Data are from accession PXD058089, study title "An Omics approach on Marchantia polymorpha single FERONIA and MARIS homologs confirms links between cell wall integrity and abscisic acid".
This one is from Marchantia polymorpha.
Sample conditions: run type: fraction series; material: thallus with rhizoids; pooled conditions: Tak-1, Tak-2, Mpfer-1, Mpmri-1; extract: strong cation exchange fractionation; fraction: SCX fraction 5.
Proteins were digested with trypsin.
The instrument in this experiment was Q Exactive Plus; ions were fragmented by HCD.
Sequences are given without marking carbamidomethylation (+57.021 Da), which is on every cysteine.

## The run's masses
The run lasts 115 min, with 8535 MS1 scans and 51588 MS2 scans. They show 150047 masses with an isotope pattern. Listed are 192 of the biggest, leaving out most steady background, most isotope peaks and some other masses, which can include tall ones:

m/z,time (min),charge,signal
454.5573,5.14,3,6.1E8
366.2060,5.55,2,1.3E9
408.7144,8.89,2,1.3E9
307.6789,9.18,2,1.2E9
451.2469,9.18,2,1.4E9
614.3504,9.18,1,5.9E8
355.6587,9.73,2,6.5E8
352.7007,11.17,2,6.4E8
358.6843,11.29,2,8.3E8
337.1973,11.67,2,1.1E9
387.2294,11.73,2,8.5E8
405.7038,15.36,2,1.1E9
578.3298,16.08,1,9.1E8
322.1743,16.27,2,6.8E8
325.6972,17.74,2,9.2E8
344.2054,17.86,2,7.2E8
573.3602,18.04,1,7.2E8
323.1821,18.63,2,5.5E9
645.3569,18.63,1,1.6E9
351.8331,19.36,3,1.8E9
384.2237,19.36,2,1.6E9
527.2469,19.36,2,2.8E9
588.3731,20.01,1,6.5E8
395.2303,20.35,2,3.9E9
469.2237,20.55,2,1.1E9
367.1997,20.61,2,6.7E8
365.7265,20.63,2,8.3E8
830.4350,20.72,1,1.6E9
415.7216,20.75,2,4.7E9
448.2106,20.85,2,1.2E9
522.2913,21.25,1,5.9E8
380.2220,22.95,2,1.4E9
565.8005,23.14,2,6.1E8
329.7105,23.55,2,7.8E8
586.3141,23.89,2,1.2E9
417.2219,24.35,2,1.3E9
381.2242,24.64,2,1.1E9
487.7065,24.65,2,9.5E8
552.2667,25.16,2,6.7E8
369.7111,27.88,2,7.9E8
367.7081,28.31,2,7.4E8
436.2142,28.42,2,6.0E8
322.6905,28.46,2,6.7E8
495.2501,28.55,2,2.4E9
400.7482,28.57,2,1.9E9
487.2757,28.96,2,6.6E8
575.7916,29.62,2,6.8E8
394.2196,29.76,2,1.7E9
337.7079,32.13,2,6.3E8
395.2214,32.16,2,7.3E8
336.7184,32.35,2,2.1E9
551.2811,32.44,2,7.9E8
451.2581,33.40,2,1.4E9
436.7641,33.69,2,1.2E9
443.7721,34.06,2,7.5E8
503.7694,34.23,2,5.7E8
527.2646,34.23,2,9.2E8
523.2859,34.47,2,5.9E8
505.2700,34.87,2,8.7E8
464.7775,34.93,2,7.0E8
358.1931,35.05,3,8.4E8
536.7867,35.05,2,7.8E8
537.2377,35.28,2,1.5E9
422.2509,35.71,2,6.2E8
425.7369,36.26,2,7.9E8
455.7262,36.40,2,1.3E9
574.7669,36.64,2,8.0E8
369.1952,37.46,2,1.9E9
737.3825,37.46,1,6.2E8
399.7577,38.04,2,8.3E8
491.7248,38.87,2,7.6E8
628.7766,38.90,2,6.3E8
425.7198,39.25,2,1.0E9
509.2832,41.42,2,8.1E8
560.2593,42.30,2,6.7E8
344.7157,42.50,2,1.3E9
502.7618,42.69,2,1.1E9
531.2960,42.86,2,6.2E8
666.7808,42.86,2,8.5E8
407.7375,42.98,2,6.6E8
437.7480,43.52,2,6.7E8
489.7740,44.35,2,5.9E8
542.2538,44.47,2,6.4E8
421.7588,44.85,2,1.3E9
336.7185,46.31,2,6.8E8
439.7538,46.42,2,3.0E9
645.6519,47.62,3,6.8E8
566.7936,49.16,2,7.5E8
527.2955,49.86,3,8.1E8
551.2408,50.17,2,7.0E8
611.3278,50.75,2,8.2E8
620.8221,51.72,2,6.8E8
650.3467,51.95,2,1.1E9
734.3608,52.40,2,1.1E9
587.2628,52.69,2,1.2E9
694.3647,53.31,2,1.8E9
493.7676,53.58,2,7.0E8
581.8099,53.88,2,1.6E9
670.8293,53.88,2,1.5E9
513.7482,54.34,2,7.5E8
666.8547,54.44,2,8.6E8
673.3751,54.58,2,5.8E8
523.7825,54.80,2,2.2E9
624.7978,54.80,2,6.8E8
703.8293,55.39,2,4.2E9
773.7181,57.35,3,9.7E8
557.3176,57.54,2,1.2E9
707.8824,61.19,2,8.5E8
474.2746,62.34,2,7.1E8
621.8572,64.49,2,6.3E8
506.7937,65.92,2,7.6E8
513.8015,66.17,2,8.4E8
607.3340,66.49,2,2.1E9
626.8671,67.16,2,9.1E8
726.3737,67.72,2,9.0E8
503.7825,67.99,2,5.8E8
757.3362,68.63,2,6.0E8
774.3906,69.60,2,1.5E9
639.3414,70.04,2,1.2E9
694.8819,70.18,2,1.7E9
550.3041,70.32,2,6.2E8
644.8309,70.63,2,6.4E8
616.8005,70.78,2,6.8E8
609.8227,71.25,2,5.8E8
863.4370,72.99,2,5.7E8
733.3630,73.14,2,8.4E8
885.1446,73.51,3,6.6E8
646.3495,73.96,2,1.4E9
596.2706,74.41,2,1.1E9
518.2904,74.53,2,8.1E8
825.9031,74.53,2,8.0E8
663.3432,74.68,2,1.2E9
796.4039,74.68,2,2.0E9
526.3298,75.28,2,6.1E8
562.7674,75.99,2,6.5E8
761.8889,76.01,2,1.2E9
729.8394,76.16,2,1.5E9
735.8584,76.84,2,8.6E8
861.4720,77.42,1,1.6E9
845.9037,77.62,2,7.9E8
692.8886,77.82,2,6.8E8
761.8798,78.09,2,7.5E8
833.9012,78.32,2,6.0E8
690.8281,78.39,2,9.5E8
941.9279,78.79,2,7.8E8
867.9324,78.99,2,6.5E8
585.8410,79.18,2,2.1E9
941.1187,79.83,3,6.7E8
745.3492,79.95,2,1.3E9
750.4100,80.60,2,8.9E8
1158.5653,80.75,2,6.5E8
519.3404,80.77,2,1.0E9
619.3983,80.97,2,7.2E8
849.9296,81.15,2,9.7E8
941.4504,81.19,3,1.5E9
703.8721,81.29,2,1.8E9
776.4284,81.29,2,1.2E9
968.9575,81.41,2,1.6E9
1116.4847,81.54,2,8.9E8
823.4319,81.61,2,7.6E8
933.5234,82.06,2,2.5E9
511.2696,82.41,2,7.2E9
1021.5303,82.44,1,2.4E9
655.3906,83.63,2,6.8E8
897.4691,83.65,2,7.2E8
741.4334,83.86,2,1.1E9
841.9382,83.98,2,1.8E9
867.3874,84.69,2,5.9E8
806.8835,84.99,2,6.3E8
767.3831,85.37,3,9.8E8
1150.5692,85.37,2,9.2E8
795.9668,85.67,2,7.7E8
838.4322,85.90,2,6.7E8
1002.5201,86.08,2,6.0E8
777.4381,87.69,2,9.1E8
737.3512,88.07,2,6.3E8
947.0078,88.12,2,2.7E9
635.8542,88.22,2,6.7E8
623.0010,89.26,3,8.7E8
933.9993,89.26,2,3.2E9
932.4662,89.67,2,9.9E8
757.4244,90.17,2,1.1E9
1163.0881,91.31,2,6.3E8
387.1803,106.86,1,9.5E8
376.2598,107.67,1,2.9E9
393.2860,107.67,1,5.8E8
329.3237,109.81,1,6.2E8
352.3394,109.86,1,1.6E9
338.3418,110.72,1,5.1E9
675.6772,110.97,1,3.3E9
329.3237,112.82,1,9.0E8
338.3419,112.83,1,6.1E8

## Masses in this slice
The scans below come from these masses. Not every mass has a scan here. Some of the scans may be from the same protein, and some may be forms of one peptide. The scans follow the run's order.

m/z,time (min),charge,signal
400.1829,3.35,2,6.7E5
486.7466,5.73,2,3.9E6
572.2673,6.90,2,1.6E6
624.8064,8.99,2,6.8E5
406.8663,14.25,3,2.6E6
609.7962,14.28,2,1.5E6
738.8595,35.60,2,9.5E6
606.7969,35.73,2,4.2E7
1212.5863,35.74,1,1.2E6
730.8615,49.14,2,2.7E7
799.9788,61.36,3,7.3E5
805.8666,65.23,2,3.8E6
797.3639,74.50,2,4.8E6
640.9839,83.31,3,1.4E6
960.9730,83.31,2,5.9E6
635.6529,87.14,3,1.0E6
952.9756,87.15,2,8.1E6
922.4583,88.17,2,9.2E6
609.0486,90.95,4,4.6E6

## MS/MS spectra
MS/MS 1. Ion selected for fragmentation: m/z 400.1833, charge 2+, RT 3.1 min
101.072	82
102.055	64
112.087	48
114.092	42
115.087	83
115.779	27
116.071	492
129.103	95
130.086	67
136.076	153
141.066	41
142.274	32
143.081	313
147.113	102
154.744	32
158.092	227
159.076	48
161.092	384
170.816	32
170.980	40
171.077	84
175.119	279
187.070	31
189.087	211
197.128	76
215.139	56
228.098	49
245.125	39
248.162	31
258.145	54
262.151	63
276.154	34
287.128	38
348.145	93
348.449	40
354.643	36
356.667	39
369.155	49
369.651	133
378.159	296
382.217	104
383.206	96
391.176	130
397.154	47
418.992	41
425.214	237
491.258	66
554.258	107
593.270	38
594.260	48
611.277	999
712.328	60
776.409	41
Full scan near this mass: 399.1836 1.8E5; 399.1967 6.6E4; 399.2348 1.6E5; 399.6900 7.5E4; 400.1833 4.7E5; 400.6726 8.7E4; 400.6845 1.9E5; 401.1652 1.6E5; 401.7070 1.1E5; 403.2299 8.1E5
Top hit: STGEYSR
Conf.: 99%
Fragment assignments:
immonium E	102.055
immonium R-NH3	112.087
immonium Y	136.076
int(TG-H2O)	141.066
y1-NH3	158.092
int(TG)	159.076
a2	161.092
b2-H2O	171.077
y1	175.119
int(GE)	187.070
b2	189.087
b3-H2O	228.098
y2-NH3	245.125
y2	262.151
y6++	356.667
precursor-H2O++	391.176
y3	425.214
y4	554.258
y5-H2O	593.270
y5	611.277
y6	712.328

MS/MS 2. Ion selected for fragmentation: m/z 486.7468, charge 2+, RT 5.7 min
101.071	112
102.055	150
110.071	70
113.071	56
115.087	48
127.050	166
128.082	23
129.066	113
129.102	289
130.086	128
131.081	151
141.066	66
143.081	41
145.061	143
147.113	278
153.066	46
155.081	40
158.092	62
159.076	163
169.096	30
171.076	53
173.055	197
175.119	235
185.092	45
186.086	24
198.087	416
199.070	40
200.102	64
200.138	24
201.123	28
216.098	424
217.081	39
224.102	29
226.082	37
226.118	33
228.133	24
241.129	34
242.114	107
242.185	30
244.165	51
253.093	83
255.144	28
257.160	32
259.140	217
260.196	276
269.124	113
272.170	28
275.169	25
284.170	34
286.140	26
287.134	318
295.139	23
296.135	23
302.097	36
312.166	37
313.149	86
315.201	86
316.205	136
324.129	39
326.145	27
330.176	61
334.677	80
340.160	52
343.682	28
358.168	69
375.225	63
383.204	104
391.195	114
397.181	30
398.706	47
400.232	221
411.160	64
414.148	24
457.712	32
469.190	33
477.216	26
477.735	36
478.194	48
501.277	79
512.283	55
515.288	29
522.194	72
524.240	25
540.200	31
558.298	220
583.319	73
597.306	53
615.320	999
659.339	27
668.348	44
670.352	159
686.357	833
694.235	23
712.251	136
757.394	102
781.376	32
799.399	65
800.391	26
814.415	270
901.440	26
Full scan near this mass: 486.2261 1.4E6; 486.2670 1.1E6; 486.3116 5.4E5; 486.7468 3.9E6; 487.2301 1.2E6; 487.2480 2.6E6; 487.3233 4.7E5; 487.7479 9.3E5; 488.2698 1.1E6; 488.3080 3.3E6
Top hit: ASGAAGGTPQR
Conf.: 99%
Fragment assignments:
immonium Q	101.071
int(AA-CO)	115.087
int(SG-H2O)	127.050
int(GA)	129.066
a2	131.081
b2-H2O	141.066
int(AA)	143.081
int(SG)	145.061
y1-NH3	158.092
b2	159.076
y1	175.119
int(AGG)	186.086
b3-H2O	198.087
int(GAA)	200.102
b3	216.098
int(PQ)	226.118
a4	259.140
b4-H2O	269.124
b4	287.134
int(GGTP)	313.149
a5	330.176
y7-H2O++	334.677
b5-H2O	340.160
y7++	343.682
b5	358.168
y3-NH3	383.204
b6-H2O	397.181
y9-H2O++	398.706
y3	400.232
y4	501.277
y5	558.298
y6-H2O	597.306
y6	615.320
y7-H2O	668.348
y7	686.357
y8	757.394
y9	814.415
y10	901.440
Probable co-eluting peptide: GDESAHDLK, 2+, precursor 486.23. Ions: y1 147.113, b2 173.055, y2 260.196, b3 302.097, y3 375.225, y4 512.283, y5 583.319, y6 670.352, b7 712.251, y7 799.399

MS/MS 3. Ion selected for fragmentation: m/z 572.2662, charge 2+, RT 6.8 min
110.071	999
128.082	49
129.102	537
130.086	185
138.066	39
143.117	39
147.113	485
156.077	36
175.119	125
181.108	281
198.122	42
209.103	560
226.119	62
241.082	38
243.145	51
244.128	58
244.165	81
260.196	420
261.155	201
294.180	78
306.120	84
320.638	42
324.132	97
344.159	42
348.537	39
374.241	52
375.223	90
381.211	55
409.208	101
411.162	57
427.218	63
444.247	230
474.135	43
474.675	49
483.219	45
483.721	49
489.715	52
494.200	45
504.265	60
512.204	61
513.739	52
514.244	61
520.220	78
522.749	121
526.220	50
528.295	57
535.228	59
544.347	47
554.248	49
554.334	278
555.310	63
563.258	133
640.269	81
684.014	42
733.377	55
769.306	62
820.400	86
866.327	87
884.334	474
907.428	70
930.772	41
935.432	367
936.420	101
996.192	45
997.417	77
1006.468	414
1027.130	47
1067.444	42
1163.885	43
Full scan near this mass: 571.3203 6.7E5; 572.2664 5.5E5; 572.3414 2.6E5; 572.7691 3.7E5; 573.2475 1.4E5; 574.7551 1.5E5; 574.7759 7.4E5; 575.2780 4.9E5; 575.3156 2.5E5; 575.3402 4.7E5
Top hit: HADSTQEDLK
Conf.: 99%
Fragment assignments:
immonium H	110.071
y1-H2O	129.102
y1-NH3	130.086
y1	147.113
a2	181.108
b2	209.103
y2	260.196
b3-H2O	306.120
b6++	320.638
b3	324.132
y3	375.223
b4	411.162
b5-H2O	494.200
y4	504.265
b5	512.204
precursor-H2O++	563.258
b6	640.269
y6	733.377
b7	769.306
y7	820.400
b8-H2O	866.327
b8	884.334
y8	935.432
b9	997.417
y9	1006.468

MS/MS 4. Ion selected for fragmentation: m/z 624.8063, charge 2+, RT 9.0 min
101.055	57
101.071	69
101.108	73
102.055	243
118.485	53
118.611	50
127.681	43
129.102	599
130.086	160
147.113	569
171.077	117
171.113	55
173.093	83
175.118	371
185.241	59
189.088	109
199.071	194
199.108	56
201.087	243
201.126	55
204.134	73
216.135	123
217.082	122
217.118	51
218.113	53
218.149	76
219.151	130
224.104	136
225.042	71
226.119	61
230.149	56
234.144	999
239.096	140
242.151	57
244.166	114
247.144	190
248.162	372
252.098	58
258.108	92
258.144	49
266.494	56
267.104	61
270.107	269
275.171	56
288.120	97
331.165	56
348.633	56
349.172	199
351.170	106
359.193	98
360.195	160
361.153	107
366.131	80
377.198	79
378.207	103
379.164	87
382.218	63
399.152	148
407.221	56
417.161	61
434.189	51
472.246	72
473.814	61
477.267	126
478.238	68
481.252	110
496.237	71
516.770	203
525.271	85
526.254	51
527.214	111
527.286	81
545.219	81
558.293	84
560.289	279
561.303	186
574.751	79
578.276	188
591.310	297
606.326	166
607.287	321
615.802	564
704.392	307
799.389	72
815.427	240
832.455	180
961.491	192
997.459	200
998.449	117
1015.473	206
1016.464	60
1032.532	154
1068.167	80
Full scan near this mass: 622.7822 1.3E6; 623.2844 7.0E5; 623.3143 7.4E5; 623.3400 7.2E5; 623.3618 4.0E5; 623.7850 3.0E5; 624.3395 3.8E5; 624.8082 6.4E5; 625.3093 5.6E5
Top hit: ESAEQLNKDSK
Conf.: 99%
Fragment assignments:
immonium Q	101.071
immonium K	101.108
a1	102.055
y1-H2O	129.102
y1-NH3	130.086
y1	147.113
int(AE-CO)	173.093
a2	189.088
b2-H2O	199.071
int(AE)	201.087
y2-H2O	216.135
b2	217.082
y2-NH3	217.118
y2	234.144
int(QL)	242.151
int(EQ)	258.108
b3-H2O	270.107
b3	288.120
y3-H2O	331.165
y3	349.172
b4-H2O	399.152
b4	417.161
y8-H2O++	472.246
y4	477.267
y8++	481.252
y9++	516.770
b5-H2O	527.214
b5	545.219
y10++	560.289
y5	591.310
precursor-H2O++	615.802
y6	704.392
y7-NH3	815.427
y7	832.455
y8	961.491
b9-H2O	997.459
b9-NH3	998.449
b9	1015.473
y9	1032.532

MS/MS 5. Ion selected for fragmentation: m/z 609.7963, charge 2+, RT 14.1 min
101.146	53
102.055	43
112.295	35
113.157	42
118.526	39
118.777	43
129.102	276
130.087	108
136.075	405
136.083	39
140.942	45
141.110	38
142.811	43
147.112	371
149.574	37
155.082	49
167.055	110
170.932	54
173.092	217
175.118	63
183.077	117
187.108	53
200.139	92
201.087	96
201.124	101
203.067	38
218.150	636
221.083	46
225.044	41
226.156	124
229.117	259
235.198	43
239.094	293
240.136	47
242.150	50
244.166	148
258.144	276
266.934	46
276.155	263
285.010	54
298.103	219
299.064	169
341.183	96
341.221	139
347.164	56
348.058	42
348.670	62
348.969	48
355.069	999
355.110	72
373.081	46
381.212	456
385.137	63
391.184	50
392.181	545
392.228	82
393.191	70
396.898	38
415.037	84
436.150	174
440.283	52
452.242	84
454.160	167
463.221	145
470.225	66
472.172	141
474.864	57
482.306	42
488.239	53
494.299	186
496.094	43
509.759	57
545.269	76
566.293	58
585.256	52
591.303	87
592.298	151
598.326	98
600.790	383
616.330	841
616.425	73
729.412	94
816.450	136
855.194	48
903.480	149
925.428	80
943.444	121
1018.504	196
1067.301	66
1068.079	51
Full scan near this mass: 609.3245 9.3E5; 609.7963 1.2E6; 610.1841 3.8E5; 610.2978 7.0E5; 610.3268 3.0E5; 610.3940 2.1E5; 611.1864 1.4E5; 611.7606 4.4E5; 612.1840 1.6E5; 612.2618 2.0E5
Top hit: EADSSIPKDEK
Conf.: 99%
Fragment assignments:
a1	102.055
y1-H2O	129.102
y1-NH3	130.087
y1	147.112
a2	173.092
b2-H2O	183.077
b2	201.087
y2-H2O	258.144
y2	276.155
b3-H2O	298.103
int(PKD)	341.183
b4-H2O	385.137
y3	391.184
y8++	452.242
b9-H2O++	463.221
int(PKDE)	470.225
b5-H2O	472.172
y9++	509.759
y10++	545.269
b6-H2O	585.256
y5-H2O	598.326
precursor-H2O++	600.790
y5	616.330
y6	729.412
y7	816.450
y8	903.480
b9-H2O	925.428
b9	943.444
y9	1018.504

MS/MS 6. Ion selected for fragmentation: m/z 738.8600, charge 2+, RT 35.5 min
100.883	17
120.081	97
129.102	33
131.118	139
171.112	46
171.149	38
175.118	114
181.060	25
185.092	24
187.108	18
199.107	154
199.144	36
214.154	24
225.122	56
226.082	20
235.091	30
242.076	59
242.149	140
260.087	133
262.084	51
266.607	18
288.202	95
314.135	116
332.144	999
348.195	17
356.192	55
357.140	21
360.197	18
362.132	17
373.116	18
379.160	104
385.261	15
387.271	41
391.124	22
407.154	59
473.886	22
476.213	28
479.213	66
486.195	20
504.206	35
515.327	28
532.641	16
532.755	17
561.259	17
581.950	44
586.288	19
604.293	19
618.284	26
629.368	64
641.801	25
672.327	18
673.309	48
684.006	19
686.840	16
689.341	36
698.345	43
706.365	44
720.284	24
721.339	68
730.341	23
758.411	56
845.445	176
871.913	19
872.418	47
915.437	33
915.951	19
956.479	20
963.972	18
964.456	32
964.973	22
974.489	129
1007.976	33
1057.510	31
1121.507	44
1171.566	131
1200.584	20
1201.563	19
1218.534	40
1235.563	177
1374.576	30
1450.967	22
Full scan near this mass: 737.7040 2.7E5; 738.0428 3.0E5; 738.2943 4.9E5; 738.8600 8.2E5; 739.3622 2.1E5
Top hit: LQNM(ox)ESENQVLR
Conf.: 99%
Fragment assignments:
y1	175.118
a2	214.154
b2-NH3	225.122
b2	242.149
y2	288.202
b3	356.192
int(NM(ox)E-H2O)	373.116
y3	387.271
int(NM(ox)E)	391.124
b4-NH3	486.195
y4	515.327
y9++	561.259
y10-CH4SO++	586.288
y10++	618.284
y5	629.368
y11-H2O++	673.309
precursor-NH3++	730.341
y6	758.411
y7	845.445
y8-H2O	956.479
y8	974.489
y9	1121.507
y10-CH4SO	1171.566
y10-NH3	1218.534
y10	1235.563

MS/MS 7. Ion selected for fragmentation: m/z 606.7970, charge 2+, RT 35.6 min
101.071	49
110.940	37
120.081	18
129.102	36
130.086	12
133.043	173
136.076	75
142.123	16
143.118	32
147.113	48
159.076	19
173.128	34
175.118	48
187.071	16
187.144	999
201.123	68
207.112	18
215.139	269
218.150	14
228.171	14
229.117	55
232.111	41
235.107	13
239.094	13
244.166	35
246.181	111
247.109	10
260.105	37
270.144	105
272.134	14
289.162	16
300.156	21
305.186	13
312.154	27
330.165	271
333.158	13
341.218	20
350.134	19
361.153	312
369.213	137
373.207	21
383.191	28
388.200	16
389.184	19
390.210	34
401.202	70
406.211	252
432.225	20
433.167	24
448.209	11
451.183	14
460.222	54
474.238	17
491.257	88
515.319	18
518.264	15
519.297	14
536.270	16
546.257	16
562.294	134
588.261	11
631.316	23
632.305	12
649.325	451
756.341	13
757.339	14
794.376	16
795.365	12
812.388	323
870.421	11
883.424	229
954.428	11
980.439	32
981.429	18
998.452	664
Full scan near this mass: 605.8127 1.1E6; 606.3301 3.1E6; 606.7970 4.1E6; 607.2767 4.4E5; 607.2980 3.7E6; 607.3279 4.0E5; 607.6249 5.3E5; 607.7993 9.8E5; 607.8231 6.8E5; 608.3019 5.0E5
Top hit: TLDAYSATTNR
Conf.: 99%
Fragment assignments:
immonium Y	136.076
int(SA)	159.076
y1	175.118
int(DA)	187.071
a2	187.144
int(LD-CO)	201.123
int(AY-CO)	207.112
b2	215.139
int(LD)	229.117
int(AY)	235.107
y2-NH3	272.134
y2	289.162
int(LDA)	300.156
b3-H2O	312.154
b3	330.165
int(DAY)	350.134
a4	373.207
b4-H2O	383.191
y3	390.210
b4	401.202
y4	491.257
b5-H2O	546.257
y5	562.294
y6-H2O	631.316
y6-NH3	632.305
y6	649.325
y7-H2O	794.376
y7-NH3	795.365
y7	812.388
y8	883.424
y9-H2O	980.439
y9-NH3	981.429
y9	998.452

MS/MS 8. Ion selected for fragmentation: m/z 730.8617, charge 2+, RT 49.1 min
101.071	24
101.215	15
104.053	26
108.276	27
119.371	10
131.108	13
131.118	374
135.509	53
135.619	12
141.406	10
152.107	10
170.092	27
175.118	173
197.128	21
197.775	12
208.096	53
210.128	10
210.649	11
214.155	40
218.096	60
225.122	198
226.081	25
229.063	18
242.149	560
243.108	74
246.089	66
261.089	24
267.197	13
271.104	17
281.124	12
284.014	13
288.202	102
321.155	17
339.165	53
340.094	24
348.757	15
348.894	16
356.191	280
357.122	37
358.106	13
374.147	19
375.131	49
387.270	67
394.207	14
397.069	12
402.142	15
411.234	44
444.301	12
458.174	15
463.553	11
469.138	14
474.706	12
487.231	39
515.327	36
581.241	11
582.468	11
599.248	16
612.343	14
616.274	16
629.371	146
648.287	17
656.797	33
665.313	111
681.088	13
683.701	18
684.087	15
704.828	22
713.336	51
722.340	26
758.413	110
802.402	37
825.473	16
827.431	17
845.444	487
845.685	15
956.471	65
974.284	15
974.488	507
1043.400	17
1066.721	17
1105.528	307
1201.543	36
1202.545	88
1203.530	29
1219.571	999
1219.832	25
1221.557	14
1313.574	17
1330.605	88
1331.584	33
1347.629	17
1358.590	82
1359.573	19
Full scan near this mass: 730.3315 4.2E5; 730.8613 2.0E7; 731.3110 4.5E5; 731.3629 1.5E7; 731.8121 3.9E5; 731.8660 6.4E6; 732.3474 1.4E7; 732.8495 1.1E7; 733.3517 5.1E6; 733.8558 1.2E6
Compared with scan 6, this peptide measures about 16.00 Da lighter. The peaks in common include that scan's y1, y2, y3, y4, y5, y6, y7 and y8. Shifted by that mass: that scan's y9 to 1105.528, y10 to 1219.571.
Top hit: LQNMESENQVLR
Conf.: 99%
Fragment assignments:
immonium Q	101.071
immonium M	104.053
y1	175.118
a2	214.155
int(NM-CO)	218.096
b2-NH3	225.122
b2	242.149
int(QN)	243.108
int(NM)	246.089
int(ME)	261.089
y2	288.202
b3-NH3	339.165
b3	356.191
int(NME-H2O)	357.122
int(QNM)	374.147
int(NME)	375.131
y3	387.270
b4	487.231
y4	515.327
b5-NH3	599.248
y5-NH3	612.343
b5	616.274
y5	629.371
y11-H2O++	665.313
precursor-NH3++	722.340
y6	758.413
y7-H2O	827.431
y7	845.444
y8-H2O	956.471
y8	974.488
y9	1105.528
y10-NH3	1202.545
y10	1219.571
y11-NH3	1330.605
y11	1347.629

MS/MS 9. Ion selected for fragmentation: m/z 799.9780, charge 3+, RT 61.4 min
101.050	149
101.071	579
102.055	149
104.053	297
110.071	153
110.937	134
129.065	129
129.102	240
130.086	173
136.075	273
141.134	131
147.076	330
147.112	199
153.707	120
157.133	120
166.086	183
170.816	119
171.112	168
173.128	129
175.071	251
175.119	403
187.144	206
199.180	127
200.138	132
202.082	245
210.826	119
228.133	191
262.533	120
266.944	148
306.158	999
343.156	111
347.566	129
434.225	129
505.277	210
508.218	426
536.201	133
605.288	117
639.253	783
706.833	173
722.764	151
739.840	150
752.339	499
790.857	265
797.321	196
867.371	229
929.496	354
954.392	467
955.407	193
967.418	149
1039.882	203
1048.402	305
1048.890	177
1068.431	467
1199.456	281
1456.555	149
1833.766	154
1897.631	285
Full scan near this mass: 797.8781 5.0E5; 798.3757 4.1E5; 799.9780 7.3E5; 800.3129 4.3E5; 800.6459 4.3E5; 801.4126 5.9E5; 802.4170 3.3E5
Top hit: SSQDEEEHQEMNSDLMSDMR
Conf.: 99%
Fragment assignments:
immonium Q	101.071
immonium E	102.055
immonium M	104.053
immonium H	110.071
a2	147.076
b2	175.071
y1	175.119
int(NS)	202.082
y2	306.158
y4	508.218
y5	639.253
b12++	722.764
y6	752.339
y13++	797.321
y7	867.371
y8	954.392
y17-NH3++	1039.882
y17++	1048.402
y9	1068.431
b10	1199.456

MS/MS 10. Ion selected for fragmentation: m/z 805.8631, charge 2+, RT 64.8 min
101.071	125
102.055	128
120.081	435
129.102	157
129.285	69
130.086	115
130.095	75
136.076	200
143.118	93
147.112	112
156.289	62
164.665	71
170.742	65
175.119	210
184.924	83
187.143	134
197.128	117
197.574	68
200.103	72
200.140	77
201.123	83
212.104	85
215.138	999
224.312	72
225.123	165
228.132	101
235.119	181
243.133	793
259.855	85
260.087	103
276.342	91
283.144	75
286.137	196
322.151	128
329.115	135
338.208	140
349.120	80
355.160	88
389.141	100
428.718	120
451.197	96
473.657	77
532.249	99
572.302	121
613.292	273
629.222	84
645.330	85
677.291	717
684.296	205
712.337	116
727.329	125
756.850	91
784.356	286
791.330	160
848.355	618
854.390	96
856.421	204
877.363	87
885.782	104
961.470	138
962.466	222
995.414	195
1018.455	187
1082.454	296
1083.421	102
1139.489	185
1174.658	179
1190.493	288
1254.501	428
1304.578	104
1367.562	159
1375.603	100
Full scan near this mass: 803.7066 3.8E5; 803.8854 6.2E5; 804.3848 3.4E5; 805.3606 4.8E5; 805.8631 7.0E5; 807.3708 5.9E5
Top hit: EIIGDSFGNPEEM(ox)R isolated at M+1
Conf.: 99%
Fragment assignments:
a1	102.055
immonium F	120.081
y1	175.119
int(NP)	212.104
a2	215.138
b2-H2O	225.123
b2	243.133
int(GDS)	260.087
int(IGD)	286.137
y2	322.151
b3-H2O	338.208
y3	451.197
y5-CH4SO	613.292
y5	677.291
y12++	684.296
y6-CH4SO	727.329
y7-CH4SO	784.356
y6	791.330
y7	848.355
y8	995.414
y9-CH4SO	1018.455
y9	1082.454
y11	1254.501

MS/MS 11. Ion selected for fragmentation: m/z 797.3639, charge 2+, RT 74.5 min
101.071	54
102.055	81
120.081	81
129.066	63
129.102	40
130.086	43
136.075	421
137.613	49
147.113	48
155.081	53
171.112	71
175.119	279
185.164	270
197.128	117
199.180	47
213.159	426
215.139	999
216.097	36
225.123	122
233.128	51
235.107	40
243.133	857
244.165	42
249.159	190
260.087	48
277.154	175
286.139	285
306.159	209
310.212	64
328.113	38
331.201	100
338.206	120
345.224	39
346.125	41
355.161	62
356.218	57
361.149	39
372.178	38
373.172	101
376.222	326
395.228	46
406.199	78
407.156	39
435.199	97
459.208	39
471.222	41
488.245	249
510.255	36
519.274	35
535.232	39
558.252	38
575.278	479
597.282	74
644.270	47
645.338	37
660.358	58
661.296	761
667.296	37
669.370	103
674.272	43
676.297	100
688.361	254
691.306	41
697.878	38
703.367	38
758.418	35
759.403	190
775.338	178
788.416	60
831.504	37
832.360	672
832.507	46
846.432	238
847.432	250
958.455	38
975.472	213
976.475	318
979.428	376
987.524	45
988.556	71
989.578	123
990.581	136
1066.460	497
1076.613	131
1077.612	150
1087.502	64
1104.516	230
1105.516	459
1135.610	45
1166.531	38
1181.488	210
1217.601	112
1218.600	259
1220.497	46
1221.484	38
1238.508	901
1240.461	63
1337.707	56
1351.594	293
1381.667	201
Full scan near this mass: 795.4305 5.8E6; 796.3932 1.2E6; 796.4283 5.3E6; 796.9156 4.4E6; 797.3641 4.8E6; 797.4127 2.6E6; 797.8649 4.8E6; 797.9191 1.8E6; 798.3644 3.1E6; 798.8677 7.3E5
Top hit: EIIGDSFGNPEEMR
Conf.: 99%
Fragment assignments:
a1	102.055
immonium F	120.081
int(IG)	171.112
y1	175.119
a2	215.139
b2-H2O	225.123
int(SF)	235.107
b2	243.133
int(GDS)	260.087
int(IGD)	286.139
y2	306.159
b3-H2O	338.206
b3	356.218
int(IGDS)	373.172
b4-H2O	395.228
int(GDSF)	407.156
y3	435.199
b5-H2O	510.255
b6-H2O	597.282
y5-NH3	644.270
y5	661.296
y12-H2O++	667.296
y12++	676.297
y6	775.338
y7	832.360
y8	979.428
y9	1066.460
y10	1181.488
y11-H2O	1220.497
y11-NH3	1221.484
y11	1238.508
y12	1351.594

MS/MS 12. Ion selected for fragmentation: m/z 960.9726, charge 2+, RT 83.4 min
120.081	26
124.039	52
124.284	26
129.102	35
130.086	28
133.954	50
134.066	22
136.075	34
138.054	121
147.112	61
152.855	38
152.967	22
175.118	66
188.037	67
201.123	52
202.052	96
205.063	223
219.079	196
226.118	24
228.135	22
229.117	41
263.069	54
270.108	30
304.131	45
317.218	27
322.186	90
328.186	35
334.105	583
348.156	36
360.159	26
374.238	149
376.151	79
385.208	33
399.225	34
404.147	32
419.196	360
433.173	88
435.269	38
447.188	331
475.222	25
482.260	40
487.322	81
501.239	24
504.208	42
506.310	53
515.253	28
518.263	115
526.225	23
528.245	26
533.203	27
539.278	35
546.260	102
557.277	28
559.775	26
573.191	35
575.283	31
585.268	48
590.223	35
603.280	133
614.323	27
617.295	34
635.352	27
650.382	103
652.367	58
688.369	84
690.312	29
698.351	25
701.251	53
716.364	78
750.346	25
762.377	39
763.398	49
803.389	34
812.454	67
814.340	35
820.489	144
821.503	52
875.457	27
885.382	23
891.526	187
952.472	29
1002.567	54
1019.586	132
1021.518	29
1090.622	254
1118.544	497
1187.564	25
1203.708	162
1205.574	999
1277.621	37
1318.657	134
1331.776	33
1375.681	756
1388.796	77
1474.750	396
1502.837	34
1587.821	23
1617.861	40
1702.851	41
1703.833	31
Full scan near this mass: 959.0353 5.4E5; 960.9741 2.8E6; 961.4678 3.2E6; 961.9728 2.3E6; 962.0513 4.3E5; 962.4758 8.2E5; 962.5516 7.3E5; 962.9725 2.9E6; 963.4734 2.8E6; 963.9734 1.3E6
Top hit: AM(ox)DIVGISPEEQEAIFR
Conf.: 99%
Fragment assignments:
immonium F	120.081
y1	175.118
int(IS)	201.123
b2	219.079
int(DI)	229.117
int(M(ox)D)	263.069
b3-CH4SO	270.108
y2	322.186
int(DIV)	328.186
b3	334.105
int(M(ox)DI)	376.151
int(DIVG)	385.208
a4	419.196
y3	435.269
b4	447.188
int(M(ox)DIV)	475.222
b5-CH4SO	482.260
y4	506.310
a5	518.263
b5-H2O	528.245
b6-CH4SO	539.278
b5	546.260
y9++	559.775
a6	575.283
b6-H2O	585.268
b6	603.280
y5	635.352
b7-CH4SO	652.367
a7	688.369
b7-H2O	698.351
b7	716.364
b8	803.389
y9	1118.544
y10-H2O	1187.564
y10	1205.574
y11	1318.657
y12	1375.681
y13	1474.750
y14	1587.821
y15	1702.851
Probable co-eluting peptide: GM(ox)VDNGQLAQAGLYLGGLK, 2+, precursor 961.00. Ions: y1 147.112, b2 205.063, b3 304.131, y3 317.218, y4 374.238, y5 487.322, b5 533.203, b6 590.223, y6 650.382, y8 820.489, y9 891.526, y10 1019.586, y11 1090.622, y12 1203.708, y16 1617.861

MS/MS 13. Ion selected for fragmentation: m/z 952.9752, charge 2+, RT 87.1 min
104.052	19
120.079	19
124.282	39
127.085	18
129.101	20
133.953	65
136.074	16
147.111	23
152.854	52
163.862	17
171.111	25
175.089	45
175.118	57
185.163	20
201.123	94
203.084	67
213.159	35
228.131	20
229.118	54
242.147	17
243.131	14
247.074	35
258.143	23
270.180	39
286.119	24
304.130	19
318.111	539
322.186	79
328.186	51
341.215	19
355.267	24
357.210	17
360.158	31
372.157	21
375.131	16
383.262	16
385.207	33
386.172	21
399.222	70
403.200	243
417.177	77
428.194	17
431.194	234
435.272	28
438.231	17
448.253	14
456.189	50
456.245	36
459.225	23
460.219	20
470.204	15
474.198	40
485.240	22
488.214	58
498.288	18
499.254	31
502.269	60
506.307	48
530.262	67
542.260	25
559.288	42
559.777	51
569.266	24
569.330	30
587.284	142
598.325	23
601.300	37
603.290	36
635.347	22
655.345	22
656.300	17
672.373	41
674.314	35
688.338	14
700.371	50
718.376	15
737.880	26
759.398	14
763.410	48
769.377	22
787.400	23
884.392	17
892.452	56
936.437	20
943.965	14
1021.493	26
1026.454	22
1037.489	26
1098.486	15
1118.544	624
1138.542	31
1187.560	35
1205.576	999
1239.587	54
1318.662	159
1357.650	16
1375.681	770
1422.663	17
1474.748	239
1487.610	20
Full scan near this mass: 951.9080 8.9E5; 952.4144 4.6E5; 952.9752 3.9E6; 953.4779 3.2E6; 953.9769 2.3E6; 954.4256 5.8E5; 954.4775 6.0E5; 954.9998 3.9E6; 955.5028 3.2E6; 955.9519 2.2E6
Compared with scan 12, the neutral mass is about 15.99 Da lighter. Shared peaks include scan 12's y4, y5, y9, y9++, y10, y11, y12 and y13. Moved by the same mass: that scan's b2 to 203.084, b3 to 318.111, b4 to 431.194, b5 to 530.262, b6 to 587.284.
Top hit: AMDIVGISPEEQEAIFR
Conf.: 99%
Fragment assignments:
immonium M	104.052
immonium F	120.079
int(GI)	171.111
a2	175.089
y1	175.118
int(IV-CO)	185.163
int(IS)	201.123
b2	203.084
int(IV)	213.159
int(DI)	229.118
int(MD)	247.074
int(GIS)	258.143
int(IVG)	270.180
b3	318.111
y2	322.186
int(DIV)	328.186
int(VGIS)	357.210
int(MDI)	360.158
int(IVGI)	383.262
int(DIVG)	385.207
a4	403.200
b4	431.194
y3	435.272
int(MDIV)	459.225
a5	502.269
y4	506.307
b5	530.262
a6	559.288
y9++	559.777
b6	587.284
y10++	603.290
y5	635.347
a7	672.373
y12++	688.338
b7	700.371
y13++	737.880
y6	763.410
b8	787.400
y7	892.452
precursor-H2O++	943.965
y8	1021.493
y9	1118.544
y10-H2O	1187.560
y10	1205.576
y11	1318.662
y12	1375.681
y13	1474.748

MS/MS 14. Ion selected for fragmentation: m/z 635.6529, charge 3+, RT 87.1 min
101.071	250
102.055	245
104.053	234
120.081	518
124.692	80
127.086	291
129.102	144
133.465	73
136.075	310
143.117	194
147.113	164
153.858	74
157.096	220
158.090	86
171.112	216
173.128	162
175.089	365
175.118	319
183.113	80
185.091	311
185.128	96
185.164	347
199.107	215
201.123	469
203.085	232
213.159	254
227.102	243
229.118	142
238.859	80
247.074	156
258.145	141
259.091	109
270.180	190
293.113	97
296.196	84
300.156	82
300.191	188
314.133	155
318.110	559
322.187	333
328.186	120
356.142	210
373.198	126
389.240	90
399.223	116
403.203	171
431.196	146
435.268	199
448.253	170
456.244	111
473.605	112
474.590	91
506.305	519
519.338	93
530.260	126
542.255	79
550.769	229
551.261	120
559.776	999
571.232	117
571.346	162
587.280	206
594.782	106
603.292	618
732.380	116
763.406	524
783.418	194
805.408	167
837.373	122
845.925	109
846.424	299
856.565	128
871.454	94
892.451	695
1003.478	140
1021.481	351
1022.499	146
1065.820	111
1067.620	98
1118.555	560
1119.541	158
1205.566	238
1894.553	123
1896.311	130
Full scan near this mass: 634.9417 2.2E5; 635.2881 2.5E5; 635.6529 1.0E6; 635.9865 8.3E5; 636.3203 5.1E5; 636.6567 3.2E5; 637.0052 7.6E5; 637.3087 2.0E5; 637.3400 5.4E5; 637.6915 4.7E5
Same neutral mass as scan 13, in a different charge state and at about the same time. Recurring here: that scan's y4, y6, y7, y8, y9, y9++, y10 and y10++.
Top hit: AMDIVGISPEEQEAIFR
Conf.: 99%
Fragment assignments:
immonium Q	101.071
immonium E	102.055
immonium M	104.053
immonium F	120.081
int(VG-CO)	129.102
int(GI-CO)	143.117
int(VG)	157.096
y1-NH3	158.090
int(GI)	171.112
int(IS-CO)	173.128
a2	175.089
y1	175.118
int(IS-H2O)	183.113
int(SP)	185.091
int(AI)	185.128
int(IV-CO)	185.164
int(PE-CO)	199.107
int(IS)	201.123
b2	203.085
int(IV)	213.159
int(PE)	227.102
int(DI)	229.118
int(MD)	247.074
int(GIS)	258.145
int(EE)	259.091
int(IVG)	270.180
int(SPE)	314.133
b3	318.110
y2	322.187
int(DIV)	328.186
int(PEE)	356.142
y6-H2O++	373.198
a4	403.203
b4	431.196
y3	435.268
y4	506.305
b5	530.260
y9-H2O++	550.769
y9-NH3++	551.261
y9++	559.776
b6	587.280
y10-NH3++	594.782
y10++	603.292
y6	763.406
y7	892.451
y8-H2O	1003.478
y8	1021.481
y9	1118.555
y10	1205.566

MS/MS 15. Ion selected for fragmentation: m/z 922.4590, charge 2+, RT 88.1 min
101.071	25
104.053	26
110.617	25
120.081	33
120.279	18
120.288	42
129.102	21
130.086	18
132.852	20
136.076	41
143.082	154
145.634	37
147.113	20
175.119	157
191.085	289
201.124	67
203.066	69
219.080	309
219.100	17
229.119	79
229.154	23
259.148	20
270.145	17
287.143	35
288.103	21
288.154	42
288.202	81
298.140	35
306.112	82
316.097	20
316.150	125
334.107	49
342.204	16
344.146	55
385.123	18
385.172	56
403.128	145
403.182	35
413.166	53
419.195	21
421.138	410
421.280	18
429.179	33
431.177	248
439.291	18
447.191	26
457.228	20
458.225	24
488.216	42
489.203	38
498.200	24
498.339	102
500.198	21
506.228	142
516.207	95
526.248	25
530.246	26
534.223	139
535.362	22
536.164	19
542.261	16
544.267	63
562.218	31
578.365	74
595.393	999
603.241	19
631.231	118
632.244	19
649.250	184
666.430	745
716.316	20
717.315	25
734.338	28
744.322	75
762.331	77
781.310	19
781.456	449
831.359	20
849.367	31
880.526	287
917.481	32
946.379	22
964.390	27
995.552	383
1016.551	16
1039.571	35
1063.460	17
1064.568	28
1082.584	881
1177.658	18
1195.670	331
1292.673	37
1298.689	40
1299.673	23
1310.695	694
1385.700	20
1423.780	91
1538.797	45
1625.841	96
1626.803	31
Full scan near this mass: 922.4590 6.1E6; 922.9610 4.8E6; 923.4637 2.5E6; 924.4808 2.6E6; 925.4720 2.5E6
Top hit: SMSDIDLSDVDAPPLLR
Conf.: 99%
Fragment assignments:
immonium M	104.053
y1	175.119
a2	191.085
int(LS)	201.124
int(SD)	203.066
b2	219.080
int(DI)	229.119
b3-H2O	288.103
y2	288.202
int(SDI-H2O)	298.140
b3	306.112
int(MSD-H2O)	316.097
int(SDI)	316.150
int(MSD)	334.107
int(IDL)	342.204
int(DID)	344.146
b4-H2O	403.128
b4	421.138
int(PPLL)	421.280
int(SDID)	431.177
int(MSDI)	447.191
int(DIDL)	457.228
y4	498.339
a5	506.228
b5-H2O	516.207
b5	534.223
y5-NH3	578.365
y5	595.393
b6	649.250
y6	666.430
a7	734.338
b7-H2O	744.322
b7	762.331
y7	781.456
b8-H2O	831.359
b8	849.367
y8	880.526
b9-H2O	946.379
b9	964.390
y9	995.552
b10	1063.460
y10-H2O	1064.568
y10	1082.584
y11-H2O	1177.658
y11	1195.670
y12-H2O	1292.673
y12	1310.695
y13	1423.780
y14	1538.797
y15	1625.841

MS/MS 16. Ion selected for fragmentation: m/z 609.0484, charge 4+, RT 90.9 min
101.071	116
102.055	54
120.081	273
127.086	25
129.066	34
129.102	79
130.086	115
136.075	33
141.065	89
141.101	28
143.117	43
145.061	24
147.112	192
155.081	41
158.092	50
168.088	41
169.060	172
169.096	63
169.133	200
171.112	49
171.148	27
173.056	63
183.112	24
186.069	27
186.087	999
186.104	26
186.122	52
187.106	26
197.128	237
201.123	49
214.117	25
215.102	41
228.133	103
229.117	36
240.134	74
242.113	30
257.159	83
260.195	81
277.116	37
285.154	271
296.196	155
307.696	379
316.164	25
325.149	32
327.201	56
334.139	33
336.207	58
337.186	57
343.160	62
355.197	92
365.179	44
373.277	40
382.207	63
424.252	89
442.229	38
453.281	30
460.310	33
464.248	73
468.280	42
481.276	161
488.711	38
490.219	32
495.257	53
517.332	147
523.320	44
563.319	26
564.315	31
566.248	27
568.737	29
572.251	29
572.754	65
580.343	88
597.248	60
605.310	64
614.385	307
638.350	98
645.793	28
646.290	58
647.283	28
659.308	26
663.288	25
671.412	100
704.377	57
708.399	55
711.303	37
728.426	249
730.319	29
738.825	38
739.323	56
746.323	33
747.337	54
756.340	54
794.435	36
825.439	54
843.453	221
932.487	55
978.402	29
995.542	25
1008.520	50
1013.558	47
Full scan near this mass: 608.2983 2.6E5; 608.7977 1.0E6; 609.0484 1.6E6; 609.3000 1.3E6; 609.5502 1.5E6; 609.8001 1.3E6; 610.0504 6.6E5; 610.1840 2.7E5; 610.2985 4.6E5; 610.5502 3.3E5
Top hit: no peptide assigned

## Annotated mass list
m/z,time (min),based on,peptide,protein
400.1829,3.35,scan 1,STGEYSR,Uncharacterized protein (A0A2R6XJF7)
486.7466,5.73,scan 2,ASGAAGGTPQR,Uncharacterized protein (A0A2R6XJF7)
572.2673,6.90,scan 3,HADSTQEDLK,Uncharacterized protein (A0A176VYA8)
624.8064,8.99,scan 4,ESAEQLNKDSK,Uncharacterized protein (A0A176VYA8)
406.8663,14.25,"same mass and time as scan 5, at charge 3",EADSSIPKDEK,Uncharacterized protein (A0A2R6XJF7)
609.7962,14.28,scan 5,EADSSIPKDEK,Uncharacterized protein (A0A2R6XJF7)
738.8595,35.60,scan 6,LQNM(ox)ESENQVLR,Uncharacterized protein (A0A2R6XJF7)
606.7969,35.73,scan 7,TLDAYSATTNR,Uncharacterized protein (A0A2R6XJF7)
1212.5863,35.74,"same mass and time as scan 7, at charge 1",TLDAYSATTNR,Uncharacterized protein (A0A2R6XJF7)
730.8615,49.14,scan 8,LQNMESENQVLR,Uncharacterized protein (A0A2R6XJF7)
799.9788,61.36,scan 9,SSQDEEEHQEMNSDLMSDMR,Uncharacterized protein (A0A176VYA8)
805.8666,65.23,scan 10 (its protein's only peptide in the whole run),EIIGDSFGNPEEM(ox)R isolated at M+1,Uncharacterized protein (A0A176WDJ4) (rests on one peptide)
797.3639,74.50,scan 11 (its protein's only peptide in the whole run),EIIGDSFGNPEEMR,Uncharacterized protein (A0A176WDJ4) (rests on one peptide)
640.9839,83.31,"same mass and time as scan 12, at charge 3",AM(ox)DIVGISPEEQEAIFR,Uncharacterized protein (A0A2R6XJF7)
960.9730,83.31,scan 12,AM(ox)DIVGISPEEQEAIFR,Uncharacterized protein (A0A2R6XJF7)
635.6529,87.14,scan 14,AMDIVGISPEEQEAIFR,Uncharacterized protein (A0A2R6XJF7)
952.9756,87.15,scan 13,AMDIVGISPEEQEAIFR,Uncharacterized protein (A0A2R6XJF7)
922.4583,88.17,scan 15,SMSDIDLSDVDAPPLLR,Uncharacterized protein (A0A2R6XJF7)
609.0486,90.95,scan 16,unassigned,-

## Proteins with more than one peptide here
- Scans 1, 2, 5, 6, 7, 8, 12, 13, 14 and 15: 7 peptides of Uncharacterized protein (MARPO_0012s0190, A0A2R6XJF7). These scans cover residues 303-319, 337-347, 385-395, 1040-1051, 1204-1214, 1507-1523 and 1666-1672 of its 1836 residues.
- Scans 3, 4 and 9: 3 peptides of Uncharacterized protein (AXG93_4620s1560, A0A176VYA8). These scans cover residues 87-96, 151-161 and 299-318 of its 334 residues.